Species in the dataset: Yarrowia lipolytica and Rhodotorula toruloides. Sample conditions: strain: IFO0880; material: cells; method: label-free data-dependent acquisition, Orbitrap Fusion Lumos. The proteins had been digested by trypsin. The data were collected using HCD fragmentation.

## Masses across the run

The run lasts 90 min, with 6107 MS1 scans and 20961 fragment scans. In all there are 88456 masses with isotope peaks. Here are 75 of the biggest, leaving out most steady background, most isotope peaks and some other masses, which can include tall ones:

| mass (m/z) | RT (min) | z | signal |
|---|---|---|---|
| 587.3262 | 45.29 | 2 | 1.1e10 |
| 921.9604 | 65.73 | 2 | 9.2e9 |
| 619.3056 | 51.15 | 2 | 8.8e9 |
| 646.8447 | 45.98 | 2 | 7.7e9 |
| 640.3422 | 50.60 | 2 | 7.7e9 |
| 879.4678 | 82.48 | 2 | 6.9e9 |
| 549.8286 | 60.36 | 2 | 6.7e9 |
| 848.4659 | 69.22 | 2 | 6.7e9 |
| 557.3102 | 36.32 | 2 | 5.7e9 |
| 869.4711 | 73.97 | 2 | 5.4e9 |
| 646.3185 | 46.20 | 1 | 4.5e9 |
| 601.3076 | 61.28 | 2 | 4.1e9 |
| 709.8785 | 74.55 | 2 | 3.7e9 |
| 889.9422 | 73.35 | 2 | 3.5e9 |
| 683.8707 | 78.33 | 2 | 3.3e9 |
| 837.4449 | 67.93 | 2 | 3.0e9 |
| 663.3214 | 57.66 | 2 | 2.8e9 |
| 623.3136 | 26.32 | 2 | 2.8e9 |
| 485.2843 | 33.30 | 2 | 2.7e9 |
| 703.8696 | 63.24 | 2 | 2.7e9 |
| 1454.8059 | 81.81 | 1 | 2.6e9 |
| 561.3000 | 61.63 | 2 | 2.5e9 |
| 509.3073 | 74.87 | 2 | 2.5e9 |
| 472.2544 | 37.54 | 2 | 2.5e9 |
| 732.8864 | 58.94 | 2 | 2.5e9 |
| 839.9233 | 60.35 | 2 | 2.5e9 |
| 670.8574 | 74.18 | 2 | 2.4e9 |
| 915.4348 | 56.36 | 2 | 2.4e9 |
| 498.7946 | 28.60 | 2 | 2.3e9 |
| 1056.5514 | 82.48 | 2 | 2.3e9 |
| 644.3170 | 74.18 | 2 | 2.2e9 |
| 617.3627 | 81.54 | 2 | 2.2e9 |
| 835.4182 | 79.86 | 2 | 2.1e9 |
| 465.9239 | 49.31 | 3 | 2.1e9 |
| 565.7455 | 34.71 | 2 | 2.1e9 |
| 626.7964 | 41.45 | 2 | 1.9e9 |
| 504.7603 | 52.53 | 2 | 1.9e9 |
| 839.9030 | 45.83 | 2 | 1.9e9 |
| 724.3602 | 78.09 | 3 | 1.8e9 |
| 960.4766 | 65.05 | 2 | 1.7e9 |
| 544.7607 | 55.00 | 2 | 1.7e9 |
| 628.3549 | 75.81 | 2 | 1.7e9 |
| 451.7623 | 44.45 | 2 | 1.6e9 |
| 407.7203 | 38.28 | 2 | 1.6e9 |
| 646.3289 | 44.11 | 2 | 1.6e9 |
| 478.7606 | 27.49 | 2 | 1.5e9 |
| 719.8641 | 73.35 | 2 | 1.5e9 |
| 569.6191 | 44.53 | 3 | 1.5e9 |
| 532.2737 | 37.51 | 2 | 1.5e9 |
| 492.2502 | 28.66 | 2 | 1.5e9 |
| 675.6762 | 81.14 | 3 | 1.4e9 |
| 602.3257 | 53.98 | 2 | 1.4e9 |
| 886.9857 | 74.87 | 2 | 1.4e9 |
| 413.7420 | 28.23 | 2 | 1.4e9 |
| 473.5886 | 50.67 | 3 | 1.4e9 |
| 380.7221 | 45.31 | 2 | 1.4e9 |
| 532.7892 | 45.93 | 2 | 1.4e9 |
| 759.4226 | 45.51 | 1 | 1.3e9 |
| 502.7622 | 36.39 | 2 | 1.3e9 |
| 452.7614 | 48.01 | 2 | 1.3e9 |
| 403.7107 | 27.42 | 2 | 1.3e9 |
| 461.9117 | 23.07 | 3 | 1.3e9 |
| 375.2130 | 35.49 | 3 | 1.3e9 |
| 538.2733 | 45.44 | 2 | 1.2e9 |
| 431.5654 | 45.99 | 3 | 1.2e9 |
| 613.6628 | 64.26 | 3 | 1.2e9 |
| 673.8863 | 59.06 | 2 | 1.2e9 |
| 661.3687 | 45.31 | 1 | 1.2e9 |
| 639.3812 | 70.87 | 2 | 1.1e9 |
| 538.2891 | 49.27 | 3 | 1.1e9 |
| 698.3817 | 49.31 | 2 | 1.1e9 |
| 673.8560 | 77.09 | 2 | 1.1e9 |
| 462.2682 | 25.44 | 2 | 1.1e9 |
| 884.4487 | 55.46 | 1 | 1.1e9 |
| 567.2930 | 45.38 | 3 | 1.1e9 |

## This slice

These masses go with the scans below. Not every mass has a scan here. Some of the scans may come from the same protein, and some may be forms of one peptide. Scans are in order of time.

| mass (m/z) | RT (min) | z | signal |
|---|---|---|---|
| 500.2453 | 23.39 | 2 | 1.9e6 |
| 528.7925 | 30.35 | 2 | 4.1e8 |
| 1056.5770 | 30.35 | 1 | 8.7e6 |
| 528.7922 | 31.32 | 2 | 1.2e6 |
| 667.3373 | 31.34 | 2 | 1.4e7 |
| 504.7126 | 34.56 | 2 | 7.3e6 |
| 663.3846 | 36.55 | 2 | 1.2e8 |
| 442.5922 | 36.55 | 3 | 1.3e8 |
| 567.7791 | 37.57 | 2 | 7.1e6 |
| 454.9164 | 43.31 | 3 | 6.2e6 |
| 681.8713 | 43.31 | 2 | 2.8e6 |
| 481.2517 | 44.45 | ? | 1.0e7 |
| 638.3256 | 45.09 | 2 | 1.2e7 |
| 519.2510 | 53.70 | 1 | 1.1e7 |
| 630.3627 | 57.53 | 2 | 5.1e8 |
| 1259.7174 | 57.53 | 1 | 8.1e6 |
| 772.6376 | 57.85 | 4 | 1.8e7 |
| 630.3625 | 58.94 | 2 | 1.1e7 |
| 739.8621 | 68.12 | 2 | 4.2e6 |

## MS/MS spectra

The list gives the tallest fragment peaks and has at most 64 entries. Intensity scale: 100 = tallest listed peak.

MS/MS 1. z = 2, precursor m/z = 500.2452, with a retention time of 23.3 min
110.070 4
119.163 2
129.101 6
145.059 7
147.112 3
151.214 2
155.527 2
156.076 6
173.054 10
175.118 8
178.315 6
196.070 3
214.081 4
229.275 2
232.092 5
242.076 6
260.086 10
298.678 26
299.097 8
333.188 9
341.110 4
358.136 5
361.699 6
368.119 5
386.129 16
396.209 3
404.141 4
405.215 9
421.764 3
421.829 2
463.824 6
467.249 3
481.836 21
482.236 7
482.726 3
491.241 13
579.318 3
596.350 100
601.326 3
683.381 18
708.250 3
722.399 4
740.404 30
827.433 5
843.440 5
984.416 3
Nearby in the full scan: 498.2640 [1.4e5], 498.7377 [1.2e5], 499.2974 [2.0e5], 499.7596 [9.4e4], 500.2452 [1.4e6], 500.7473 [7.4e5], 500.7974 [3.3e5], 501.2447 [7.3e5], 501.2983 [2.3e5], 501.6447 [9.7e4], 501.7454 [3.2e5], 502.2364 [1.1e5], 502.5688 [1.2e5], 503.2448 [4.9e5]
Fragment ions: y1 (175.118); y5 (596.350); y5^2 (298.678); y6 (683.381); y7 (740.404); y8 (827.433); b2 (173.054); b3 (260.086); b5 (404.141); y5-NH3 (579.318); y6-H2O^2 (333.188); y7-H2O (722.399); y7-H2O^2 (361.699); y8-H2O^2 (405.215); b3-H2O (242.076); b4-H2O (299.097); b5-H2O (386.129); a2 (145.059); a3 (232.092); parent-H2O^2 (491.241)
Rank 1: DGSGSPPNLR 99%

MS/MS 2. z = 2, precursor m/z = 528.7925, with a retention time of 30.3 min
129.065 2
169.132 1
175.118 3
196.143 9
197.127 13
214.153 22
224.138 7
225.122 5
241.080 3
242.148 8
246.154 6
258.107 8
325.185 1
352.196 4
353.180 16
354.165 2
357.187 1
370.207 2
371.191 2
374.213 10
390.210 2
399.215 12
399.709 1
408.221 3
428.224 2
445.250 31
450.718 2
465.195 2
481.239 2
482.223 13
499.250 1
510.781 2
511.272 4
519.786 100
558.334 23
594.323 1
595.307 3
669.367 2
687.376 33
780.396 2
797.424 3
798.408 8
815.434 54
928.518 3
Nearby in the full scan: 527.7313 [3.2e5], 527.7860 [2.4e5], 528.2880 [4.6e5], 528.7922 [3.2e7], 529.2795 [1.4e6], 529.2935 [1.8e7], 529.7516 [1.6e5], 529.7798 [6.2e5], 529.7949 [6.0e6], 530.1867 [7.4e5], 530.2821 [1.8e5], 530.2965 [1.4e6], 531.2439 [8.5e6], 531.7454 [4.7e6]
Fragment ions: y1 (175.118); y2 (246.154); y3 (374.213); y4 (445.250); y5 (558.334); y6 (687.376); y7 (815.434); y7^2 (408.221); y8 (928.518); b2 (242.148); b3 (370.207); b4 (499.250); y3-NH3 (357.187); y4-NH3 (428.224); y6-H2O (669.367); y7-H2O (797.424); y7-NH3 (798.408); y7-H2O^2 (399.215); y7-NH3^2 (399.709); b2-H2O (224.138); b2-NH3 (225.122); b3-H2O (352.196); b3-NH3 (353.180); b4-H2O (481.239); b4-NH3 (482.223); b5-H2O (594.323); b5-NH3 (595.307); a2 (214.153); parent-H2O^2 (519.786); internal-QE (258.107); internal-IQE (371.191)
Rank 1: QIQELAQAR 99%

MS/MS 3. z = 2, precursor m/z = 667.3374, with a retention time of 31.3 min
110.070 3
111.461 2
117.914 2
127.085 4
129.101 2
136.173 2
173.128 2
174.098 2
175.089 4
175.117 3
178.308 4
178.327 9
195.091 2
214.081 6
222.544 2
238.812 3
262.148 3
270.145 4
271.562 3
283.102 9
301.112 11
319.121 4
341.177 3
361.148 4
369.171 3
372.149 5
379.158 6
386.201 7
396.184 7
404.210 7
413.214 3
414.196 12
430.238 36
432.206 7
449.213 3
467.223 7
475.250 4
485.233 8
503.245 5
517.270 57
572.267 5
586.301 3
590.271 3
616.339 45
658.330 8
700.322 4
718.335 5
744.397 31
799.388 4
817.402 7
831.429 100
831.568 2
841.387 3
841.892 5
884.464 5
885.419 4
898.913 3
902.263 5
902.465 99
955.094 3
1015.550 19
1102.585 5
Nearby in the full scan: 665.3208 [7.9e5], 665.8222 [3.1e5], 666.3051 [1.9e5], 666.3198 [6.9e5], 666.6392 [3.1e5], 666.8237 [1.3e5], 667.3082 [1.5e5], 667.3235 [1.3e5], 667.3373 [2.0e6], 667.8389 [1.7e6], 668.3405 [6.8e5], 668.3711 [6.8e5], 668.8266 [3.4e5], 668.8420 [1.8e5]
Fragment ions: y1 (175.117); y2 (262.148); y4 (430.238); y5 (517.270); y6 (616.339); y7 (744.397); y8 (831.429); y9 (902.465); y10 (1015.550); y11 (1102.585); b4 (319.121); b5 (432.206); b6 (503.245); b7 (590.271); b8 (718.335); b9 (817.402); y4-NH3 (413.214); y9-H2O (884.464); y12-H2O^2 (586.301); b3-H2O (214.081); b4-H2O (301.112); b5-H2O (414.196); b6-H2O (485.233); b7-H2O (572.267); b8-H2O (700.322); b9-H2O (799.388); a5 (404.210); a6 (475.250); parent-H2O^2 (658.330); internal-ASQV (386.201)
Rank 1: GSSSLASQVSPASR 99%

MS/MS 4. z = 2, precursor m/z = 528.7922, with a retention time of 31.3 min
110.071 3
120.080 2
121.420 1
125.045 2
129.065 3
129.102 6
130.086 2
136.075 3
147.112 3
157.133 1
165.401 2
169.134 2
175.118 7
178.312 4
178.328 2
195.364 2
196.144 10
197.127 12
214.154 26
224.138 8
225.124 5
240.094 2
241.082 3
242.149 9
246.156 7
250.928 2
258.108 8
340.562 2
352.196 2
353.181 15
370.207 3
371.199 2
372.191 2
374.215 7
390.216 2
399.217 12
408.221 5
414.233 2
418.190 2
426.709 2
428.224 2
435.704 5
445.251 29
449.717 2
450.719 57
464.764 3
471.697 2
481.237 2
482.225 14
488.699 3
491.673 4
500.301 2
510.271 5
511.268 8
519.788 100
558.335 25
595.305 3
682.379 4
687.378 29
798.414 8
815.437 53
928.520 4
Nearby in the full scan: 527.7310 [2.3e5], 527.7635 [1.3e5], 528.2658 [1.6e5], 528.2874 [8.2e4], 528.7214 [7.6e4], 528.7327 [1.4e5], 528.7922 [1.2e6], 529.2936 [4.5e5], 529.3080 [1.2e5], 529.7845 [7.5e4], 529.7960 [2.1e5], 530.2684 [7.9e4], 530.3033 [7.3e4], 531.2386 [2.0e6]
The same precursor as scan 2. The peaks in common include scan 2's y2, y3, y4, y5, y6, y7, y7^2 and y8.
Fragment ions: y1 (175.118); y2 (246.156); y3 (374.215); y4 (445.251); y5 (558.335); y6 (687.378); y7 (815.437); y7^2 (408.221); y8 (928.520); y8^2 (464.764); b2 (242.149); b3 (370.207); y4-NH3 (428.224); y7-NH3 (798.414); y7-H2O^2 (399.217); b2-H2O (224.138); b2-NH3 (225.124); b3-H2O (352.196); b3-NH3 (353.181); b4-H2O (481.237); b4-NH3 (482.225); b5-NH3 (595.305); a2 (214.154); parent-H2O^2 (519.788); internal-QE (258.108)
Rank 1: QIQELAQAR 99%

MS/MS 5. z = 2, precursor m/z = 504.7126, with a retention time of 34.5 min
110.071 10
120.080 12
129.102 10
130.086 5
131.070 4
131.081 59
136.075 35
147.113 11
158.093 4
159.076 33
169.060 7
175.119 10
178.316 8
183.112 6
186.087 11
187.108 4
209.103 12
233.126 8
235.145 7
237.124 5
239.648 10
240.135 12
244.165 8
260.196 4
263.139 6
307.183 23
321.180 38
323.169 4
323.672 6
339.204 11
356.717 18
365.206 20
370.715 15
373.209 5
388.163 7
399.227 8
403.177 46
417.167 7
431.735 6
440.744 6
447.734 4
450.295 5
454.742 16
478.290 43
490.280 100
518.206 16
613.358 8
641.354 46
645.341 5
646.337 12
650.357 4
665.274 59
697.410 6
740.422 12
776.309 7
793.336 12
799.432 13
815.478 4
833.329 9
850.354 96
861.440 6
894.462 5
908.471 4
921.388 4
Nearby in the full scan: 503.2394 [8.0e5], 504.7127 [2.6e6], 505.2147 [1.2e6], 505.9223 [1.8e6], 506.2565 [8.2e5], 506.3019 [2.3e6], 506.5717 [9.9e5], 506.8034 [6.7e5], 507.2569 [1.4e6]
Fragment ions: y1 (175.119); y6 (793.336); y7 (850.354); b2 (159.076); y1-NH3 (158.093); y6-NH3 (776.309); y6-H2O^2 (388.163); y7-NH3 (833.329); y7-NH3^2 (417.167); a2 (131.081); immonium F (120.080)
Rank 1: TGGFAC(nem)DGR 25%

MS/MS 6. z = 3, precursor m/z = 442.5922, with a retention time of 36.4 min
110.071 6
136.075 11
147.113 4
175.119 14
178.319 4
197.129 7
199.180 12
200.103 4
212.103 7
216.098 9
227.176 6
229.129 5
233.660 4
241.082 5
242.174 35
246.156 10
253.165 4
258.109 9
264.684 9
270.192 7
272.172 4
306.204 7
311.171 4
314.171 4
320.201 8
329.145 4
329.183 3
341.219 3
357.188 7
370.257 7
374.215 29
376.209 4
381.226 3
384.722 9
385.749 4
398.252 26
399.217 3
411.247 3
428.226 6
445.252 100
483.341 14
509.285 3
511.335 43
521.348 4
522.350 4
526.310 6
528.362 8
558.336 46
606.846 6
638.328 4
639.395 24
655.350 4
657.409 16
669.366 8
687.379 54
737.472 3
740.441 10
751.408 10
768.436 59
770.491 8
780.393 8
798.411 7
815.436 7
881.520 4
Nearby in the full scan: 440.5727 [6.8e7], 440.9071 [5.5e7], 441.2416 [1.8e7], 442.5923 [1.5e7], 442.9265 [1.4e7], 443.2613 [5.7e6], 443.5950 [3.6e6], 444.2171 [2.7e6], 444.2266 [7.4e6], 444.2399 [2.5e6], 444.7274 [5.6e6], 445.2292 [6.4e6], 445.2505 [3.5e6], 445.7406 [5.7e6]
Against scan 2, the neutral mass is about 269.18 Da heavier. The peaks in common include scan 2's y1, y2, y3, y4, y5, y6 and y7. Moved by the same mass: scan 2's b2 to 511.335 (b4 here), b3 to 639.395 (b5 here), b4 to 768.436 (b6 here).
Fragment ions: y1 (175.119); y2 (246.156); y3 (374.215); y4 (445.252); y5 (558.336); y6 (687.379); y7 (815.436); y10^2 (606.846); b2 (270.192); b3 (398.252); b4 (511.335); b5 (639.395); b5^2 (320.201); b6 (768.436); b6^2 (384.722); b7 (881.520); y2-NH3 (229.129); y3-NH3 (357.188); y4-NH3 (428.226); y6-H2O (669.366); y7-NH3 (798.411); y7-H2O^2 (399.217); b2-NH3 (253.165); b3-NH3 (381.226); b6-NH3 (751.408); b6-NH3^2 (376.209); a3 (370.257); a4 (483.341); a6 (740.441); internal-AQ (200.103); internal-QE (258.109); internal-ELA (314.171); internal-RQIQ (526.310)
Rank 1: IRQIQELAQAR 99%

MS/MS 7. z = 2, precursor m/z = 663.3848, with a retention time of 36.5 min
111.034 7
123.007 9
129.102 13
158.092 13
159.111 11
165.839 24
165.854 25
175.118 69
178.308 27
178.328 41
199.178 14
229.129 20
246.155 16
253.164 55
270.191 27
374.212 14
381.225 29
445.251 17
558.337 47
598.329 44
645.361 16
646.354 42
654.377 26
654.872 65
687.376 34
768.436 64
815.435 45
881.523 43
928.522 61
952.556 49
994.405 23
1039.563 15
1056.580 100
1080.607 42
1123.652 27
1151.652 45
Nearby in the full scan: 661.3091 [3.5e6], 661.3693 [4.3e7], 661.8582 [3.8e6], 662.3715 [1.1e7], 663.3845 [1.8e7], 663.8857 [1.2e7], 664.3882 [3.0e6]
The same neutral mass as scan 6, at another charge and at about the same time. Recurring here: that scan's b7, y1, y2, y3, y4, y5, y6 and y7.
Fragment ions: y1 (175.118); y2 (246.155); y3 (374.212); y4 (445.251); y5 (558.337); y6 (687.376); y7 (815.435); y8 (928.522); y9 (1056.580); b2 (270.191); b6 (768.436); b7 (881.523); b8 (952.556); b9 (1080.607); b10 (1151.652); y1-NH3 (158.092); y2-NH3 (229.129); y9-NH3 (1039.563); y10-NH3^2 (598.329); b2-NH3 (253.164); b3-NH3 (381.225); a10 (1123.652); parent-H2O^2 (654.377); parent-NH3^2 (654.872)
Rank 1: IRQIQELAQAR 99%

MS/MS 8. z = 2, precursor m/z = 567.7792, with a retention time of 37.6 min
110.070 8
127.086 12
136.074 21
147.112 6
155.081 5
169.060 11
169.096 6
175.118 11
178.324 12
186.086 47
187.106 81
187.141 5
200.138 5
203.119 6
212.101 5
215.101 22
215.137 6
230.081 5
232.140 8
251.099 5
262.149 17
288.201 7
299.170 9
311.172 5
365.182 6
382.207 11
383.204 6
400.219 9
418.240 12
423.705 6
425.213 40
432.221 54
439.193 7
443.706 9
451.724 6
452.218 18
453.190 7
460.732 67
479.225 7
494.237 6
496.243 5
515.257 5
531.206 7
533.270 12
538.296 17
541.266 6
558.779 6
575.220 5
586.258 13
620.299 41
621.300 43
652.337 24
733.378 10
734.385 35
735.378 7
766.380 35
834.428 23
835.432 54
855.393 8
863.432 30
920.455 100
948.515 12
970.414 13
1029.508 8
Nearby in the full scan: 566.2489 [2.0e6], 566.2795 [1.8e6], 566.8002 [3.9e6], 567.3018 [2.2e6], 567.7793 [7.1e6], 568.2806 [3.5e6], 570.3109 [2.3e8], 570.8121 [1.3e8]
Fragment ions: y1 (175.118); y2 (262.149); y3 (425.213); y4 (538.296); y5 (652.337); y6 (766.380); y7 (863.432); y7^2 (432.221); y8 (920.455); y8^2 (460.732); b2 (215.101); y7-NH3^2 (423.705); y8-H2O^2 (451.724); y8-NH3^2 (452.218); b8-H2O (855.393); a2 (187.106); internal-GP-CO (127.086); internal-GP (155.081); internal-PN (212.101); internal-YS (251.099); immonium Y (136.074)
Rank 1: DVGPNNLYSR 99%

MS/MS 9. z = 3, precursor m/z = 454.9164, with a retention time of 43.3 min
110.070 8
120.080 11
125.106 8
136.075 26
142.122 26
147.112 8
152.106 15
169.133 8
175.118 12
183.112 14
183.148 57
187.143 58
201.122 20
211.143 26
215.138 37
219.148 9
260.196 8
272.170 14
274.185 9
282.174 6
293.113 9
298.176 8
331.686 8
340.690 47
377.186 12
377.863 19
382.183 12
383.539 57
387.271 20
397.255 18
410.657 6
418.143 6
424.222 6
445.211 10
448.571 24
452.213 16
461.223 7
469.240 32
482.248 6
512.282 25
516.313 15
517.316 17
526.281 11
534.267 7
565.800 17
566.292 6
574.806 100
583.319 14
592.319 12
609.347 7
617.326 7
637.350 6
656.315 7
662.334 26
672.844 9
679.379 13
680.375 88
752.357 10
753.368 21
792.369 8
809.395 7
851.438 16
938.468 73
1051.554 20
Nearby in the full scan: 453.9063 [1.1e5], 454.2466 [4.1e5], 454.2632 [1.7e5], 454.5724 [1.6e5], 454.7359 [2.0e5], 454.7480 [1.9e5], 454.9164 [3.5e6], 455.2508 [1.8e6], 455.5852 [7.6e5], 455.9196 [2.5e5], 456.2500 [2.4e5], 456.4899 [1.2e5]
Fragment ions: y1 (147.112); y2 (260.196); y3 (397.255); y4 (512.282); y5 (583.319); y6 (680.375); y6^2 (340.690); y8 (851.438); y9 (938.468); y10 (1051.554); y10^2 (526.281); y11^2 (574.806); y11^3 (383.539); b2 (215.138); y5-NH3 (566.292); y6-H2O^2 (331.686); y9-NH3^2 (461.223); y11-H2O^2 (565.800); a2 (187.143); internal-LS-H2O (183.112); internal-PL-CO (183.148); internal-LS (201.122); internal-PL (211.143); internal-PLS (298.176); internal-PLSGN (469.240); internal-PADHL (534.267); immonium H (110.070)
Rank 1: LTPLSGNPADHLK 99%

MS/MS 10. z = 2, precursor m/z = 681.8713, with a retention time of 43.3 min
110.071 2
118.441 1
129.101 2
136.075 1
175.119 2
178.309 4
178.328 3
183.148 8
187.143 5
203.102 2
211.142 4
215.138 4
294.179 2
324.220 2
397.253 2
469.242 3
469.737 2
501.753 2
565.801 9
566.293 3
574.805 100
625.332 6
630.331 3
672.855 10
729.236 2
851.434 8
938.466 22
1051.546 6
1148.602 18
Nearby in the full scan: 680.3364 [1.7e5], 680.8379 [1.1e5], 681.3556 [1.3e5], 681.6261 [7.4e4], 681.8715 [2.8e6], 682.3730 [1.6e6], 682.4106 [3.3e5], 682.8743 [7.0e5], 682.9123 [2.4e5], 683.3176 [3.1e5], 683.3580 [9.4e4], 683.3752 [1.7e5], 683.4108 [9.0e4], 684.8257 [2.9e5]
The same neutral mass as scan 9, at another charge and at about the same time. Shared peaks include scan 9's b2, y3, y8, y9, y10 and y11^2.
Fragment ions: y3 (397.253); y8 (851.434); y9 (938.466); y9^2 (469.737); y10 (1051.546); y11 (1148.602); y11^2 (574.805); y12^2 (625.332); b2 (215.138); y1-H2O (129.101); y5-NH3 (566.293); y11-H2O^2 (565.801); b3-H2O (294.179); a2 (187.143); internal-PL-CO (183.148); internal-PL (211.142); internal-PLSGN (469.242); immonium H (110.071)
Rank 1: LTPLSGNPADHLK 99%

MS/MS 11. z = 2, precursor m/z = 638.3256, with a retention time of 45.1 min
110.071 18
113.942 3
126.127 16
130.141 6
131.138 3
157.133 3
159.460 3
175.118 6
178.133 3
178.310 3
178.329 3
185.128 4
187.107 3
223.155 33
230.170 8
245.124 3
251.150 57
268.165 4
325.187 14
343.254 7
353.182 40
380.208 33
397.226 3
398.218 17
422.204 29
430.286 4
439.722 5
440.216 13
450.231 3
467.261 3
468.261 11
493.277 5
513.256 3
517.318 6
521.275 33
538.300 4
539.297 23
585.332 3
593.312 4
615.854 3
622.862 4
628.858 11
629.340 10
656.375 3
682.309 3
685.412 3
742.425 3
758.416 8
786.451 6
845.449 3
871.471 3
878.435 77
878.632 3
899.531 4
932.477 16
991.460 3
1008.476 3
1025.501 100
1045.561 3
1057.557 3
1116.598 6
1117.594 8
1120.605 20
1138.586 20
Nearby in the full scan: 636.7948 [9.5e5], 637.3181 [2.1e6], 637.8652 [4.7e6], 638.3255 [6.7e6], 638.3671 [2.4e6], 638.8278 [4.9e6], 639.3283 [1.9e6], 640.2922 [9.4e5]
Fragment ions: y1 (175.118); y5 (682.309); y7 (878.435); y7^2 (439.722); y8 (1025.501); y8^2 (513.256); y9 (1138.586); b2 (251.150); b3 (398.218); y8-NH3 (1008.476); b3-H2O (380.208); a2 (223.155); immonium H (110.071)
Rank 1: HLFPVTNYER 80%

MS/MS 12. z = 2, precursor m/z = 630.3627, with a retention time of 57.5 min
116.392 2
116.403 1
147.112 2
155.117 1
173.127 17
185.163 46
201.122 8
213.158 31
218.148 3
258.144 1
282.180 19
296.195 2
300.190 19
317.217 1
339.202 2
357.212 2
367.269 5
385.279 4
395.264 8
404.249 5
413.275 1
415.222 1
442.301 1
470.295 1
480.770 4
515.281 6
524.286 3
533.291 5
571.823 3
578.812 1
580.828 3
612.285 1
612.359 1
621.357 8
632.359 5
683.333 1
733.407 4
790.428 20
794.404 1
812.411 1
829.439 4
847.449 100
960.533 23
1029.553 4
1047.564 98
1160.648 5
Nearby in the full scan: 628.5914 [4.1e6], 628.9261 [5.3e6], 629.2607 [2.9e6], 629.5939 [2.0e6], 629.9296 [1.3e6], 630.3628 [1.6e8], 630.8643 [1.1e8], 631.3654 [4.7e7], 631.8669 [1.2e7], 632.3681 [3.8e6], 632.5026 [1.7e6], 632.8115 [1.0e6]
Fragment ions: y1 (147.112); y2 (218.148); y3 (317.217); y4 (404.249); y5 (533.291); y6 (632.359); y7 (733.407); y8 (790.428); y9 (847.449); y10 (960.533); y10^2 (480.770); y11 (1047.564); y11^2 (524.286); y12 (1160.648); y12^2 (580.828); b2 (213.158); b3 (300.190); b4 (413.275); b5 (470.295); y2-NH3 (201.122); y5-H2O (515.281); y9-H2O (829.439); y9-H2O^2 (415.222); y11-H2O (1029.553); y12-H2O^2 (571.823); b3-H2O (282.180); b4-H2O (395.264); a2 (185.163); a4 (385.279); a5 (442.301); parent-H2O^2 (621.357); internal-SIG (258.144)
Rank 1: VLSIGGTVESVAK 99%

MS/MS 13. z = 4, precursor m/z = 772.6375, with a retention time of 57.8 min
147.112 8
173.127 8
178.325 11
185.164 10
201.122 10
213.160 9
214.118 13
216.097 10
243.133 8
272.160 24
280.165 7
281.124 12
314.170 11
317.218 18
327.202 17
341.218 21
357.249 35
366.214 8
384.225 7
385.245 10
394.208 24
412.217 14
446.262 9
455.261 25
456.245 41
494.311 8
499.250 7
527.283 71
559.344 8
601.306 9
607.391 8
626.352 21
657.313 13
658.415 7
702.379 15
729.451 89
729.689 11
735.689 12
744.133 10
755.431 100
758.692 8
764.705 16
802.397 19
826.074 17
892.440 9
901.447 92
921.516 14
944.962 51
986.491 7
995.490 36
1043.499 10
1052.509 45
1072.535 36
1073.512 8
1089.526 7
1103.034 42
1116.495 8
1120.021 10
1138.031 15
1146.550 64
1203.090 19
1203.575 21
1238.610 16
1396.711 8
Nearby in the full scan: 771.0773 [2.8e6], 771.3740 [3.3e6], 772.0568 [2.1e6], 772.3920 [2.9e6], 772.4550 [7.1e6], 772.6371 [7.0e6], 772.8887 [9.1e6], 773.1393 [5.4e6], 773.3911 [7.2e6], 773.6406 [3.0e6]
Fragment ions: y1 (147.112); y3 (357.249); y4 (494.311); y5 (607.391); y8 (921.516); y13 (1396.711); y17^2 (901.447); y17^3 (601.306); y18^2 (944.962); y19^2 (995.490); y20^2 (1052.509); y21^2 (1103.034); y21^3 (735.689); y22^2 (1146.550); y22^3 (764.705); y23^2 (1203.090); y23^3 (802.397); y24^2 (1238.610); y24^3 (826.074); y29^4 (744.133); b5 (412.217); b6 (499.250); y17-H2O^2 (892.440); y19-H2O^2 (986.491); y20-H2O^2 (1043.499); y22-NH3^2 (1138.031); b4-H2O (281.124); b5-H2O (394.208); a5 (384.225); internal-SL-CO (173.127); internal-SL (201.122); internal-TN (216.097); internal-SLA (272.160); internal-LSLA (385.245)
Rank 1: GGPSLSLALSTNTSPNGHSTTADGEQIHPLK 99%

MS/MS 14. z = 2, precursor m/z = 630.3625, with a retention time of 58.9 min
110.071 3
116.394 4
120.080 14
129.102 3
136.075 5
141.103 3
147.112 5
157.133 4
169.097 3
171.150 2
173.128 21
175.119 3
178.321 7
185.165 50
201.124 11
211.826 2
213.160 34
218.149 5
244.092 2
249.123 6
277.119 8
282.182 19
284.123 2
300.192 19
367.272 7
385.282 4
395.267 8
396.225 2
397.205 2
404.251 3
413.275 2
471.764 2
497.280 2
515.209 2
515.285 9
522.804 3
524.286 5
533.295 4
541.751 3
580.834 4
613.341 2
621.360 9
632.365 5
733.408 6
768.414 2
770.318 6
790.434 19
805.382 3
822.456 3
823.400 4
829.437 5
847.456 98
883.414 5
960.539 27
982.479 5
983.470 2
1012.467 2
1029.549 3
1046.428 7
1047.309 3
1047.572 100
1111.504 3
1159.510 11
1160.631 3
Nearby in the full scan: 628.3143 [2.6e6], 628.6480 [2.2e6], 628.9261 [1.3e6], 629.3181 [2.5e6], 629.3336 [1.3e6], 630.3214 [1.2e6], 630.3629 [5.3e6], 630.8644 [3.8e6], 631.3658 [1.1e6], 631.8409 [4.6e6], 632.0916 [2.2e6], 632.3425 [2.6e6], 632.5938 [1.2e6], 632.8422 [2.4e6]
Same precursor as scan 12. Shared peaks include that scan's y6, y7, y8, y9, y10, y11, y11^2 and y12^2.
Fragment ions: y1 (147.112); y2 (218.149); y4 (404.251); y5 (533.295); y6 (632.365); y7 (733.408); y8 (790.434); y9 (847.456); y10 (960.539); y11 (1047.572); y11^2 (524.286); y12^2 (580.834); b2 (213.160); b3 (300.192); b4 (413.275); y1-H2O (129.102); y2-NH3 (201.124); y5-H2O (515.285); y9-H2O (829.437); y10-H2O^2 (471.764); y11-H2O (1029.549); b3-H2O (282.182); b4-H2O (395.267); a2 (185.165); a4 (385.282); parent-H2O^2 (621.360)
Rank 1: VLSIGGTVESVAK 99%

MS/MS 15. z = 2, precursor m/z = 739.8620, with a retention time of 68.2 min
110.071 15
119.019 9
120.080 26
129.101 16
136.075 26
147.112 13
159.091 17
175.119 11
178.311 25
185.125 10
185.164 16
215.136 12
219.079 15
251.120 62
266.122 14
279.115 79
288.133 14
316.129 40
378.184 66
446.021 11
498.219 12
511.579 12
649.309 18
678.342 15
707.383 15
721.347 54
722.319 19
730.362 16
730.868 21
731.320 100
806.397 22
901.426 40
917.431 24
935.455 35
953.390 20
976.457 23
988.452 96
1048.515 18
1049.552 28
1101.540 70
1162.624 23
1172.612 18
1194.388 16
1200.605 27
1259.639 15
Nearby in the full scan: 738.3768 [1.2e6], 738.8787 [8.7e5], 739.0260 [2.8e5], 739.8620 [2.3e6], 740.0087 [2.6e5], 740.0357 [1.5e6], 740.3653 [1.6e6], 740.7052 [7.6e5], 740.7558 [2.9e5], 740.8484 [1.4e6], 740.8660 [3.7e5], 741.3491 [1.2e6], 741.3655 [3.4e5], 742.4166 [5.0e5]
Fragment ions: y1 (147.112); y6 (731.320); y8 (901.426); y9 (988.452); y10 (1101.540); y11 (1200.605); b2 (279.115); b3 (378.184); y1-H2O (129.101); a2 (251.120); immonium F (120.080)
Rank 1: MFVISGLPEN(deam)NEK 65% or MFVISGLPENN(deam)EK 30%
The fragments leave the site open.

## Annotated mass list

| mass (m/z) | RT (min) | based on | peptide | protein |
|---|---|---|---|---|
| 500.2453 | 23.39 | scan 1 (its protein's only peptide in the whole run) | DGSGSPPNLR | Protein phosphatase 2C (A0A511KF83) (rests on one peptide) |
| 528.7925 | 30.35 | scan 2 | QIQELAQAR | BY PROTMAP: gi|647401354|emb|CDR47528.1| RHTO0S14e04896g1_1 [Rhodosporidium toruloides] (A0A0K3C7H8) |
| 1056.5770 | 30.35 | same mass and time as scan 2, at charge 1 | QIQELAQAR | BY PROTMAP: gi|647401354|emb|CDR47528.1| RHTO0S14e04896g1_1 [Rhodosporidium toruloides] (A0A0K3C7H8) |
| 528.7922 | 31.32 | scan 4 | QIQELAQAR | BY PROTMAP: gi|647401354|emb|CDR47528.1| RHTO0S14e04896g1_1 [Rhodosporidium toruloides] (A0A0K3C7H8) |
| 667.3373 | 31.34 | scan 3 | GSSSLASQVSPASR | Eukaryotic translation initiation factor 4E-4 (A0A2T0AHN7) |
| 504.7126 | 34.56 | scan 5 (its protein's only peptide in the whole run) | TGGFAC(nem)DGR (only a guess) | RHTO0S15e03510g1_1 (A0A061BEV2), if the peptide is right (rests on one peptide) |
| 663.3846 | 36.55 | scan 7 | IRQIQELAQAR | BY PROTMAP: gi|647401354|emb|CDR47528.1| RHTO0S14e04896g1_1 [Rhodosporidium toruloides] (A0A0K3C7H8) |
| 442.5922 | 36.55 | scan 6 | IRQIQELAQAR | BY PROTMAP: gi|647401354|emb|CDR47528.1| RHTO0S14e04896g1_1 [Rhodosporidium toruloides] (A0A0K3C7H8) |
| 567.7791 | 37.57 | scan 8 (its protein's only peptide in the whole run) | DVGPNNLYSR | BY PROTMAP: gi|647400293|emb|CDR45635.1| RHTO0S11e02828g1_1 [Rhodosporidium toruloides] (A0A0K3C7W8) (rests on one peptide) |
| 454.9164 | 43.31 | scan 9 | LTPLSGNPADHLK | General transcription and DNA repair factor IIH (A0A2T0AD43) |
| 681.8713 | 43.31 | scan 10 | LTPLSGNPADHLK | General transcription and DNA repair factor IIH (A0A2T0AD43) |
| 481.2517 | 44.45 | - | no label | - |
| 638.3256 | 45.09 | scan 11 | HLFPVTNYER (uncertain) | General transcription and DNA repair factor IIH (A0A2T0AD43), if the peptide is right |
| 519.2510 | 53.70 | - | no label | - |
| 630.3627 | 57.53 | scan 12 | VLSIGGTVESVAK | BY PROTMAP: gi|647401354|emb|CDR47528.1| RHTO0S14e04896g1_1 [Rhodosporidium toruloides] (A0A0K3C7H8) |
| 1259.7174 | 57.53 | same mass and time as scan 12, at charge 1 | VLSIGGTVESVAK | BY PROTMAP: gi|647401354|emb|CDR47528.1| RHTO0S14e04896g1_1 [Rhodosporidium toruloides] (A0A0K3C7H8) |
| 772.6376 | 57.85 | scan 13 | GGPSLSLALSTNTSPNGHSTTADGEQIHPLK | Eukaryotic translation initiation factor 4E-4 (A0A2T0AHN7) |
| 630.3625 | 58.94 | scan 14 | VLSIGGTVESVAK | BY PROTMAP: gi|647401354|emb|CDR47528.1| RHTO0S14e04896g1_1 [Rhodosporidium toruloides] (A0A0K3C7H8) |
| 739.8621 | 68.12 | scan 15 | MFVISGLPEN(deam)NEK (site uncertain) | BY PROTMAP: gi|647401354|emb|CDR47528.1| RHTO0S14e04896g1_1 [Rhodosporidium toruloides] (A0A0K3C7H8) |

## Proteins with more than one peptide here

- Scans 2, 4, 6, 7, 12, 14 and 15: 4 peptides of BY PROTMAP: gi|647401354|emb|CDR47528.1| RHTO0S14e04896g1_1 [Rhodosporidium toruloides] (FGENESH: predicted gene_2.699, A0A0K3C7H8). These scans cover residues 109-121, 177-187 and 383-395 of its 435 residues.
- Scans 3 and 13: 2 peptides of Eukaryotic translation initiation factor 4E-4 (AAT19DRAFT_8595, A0A2T0AHN7). These scans cover residues 24-37 and 49-79 of its 447 residues.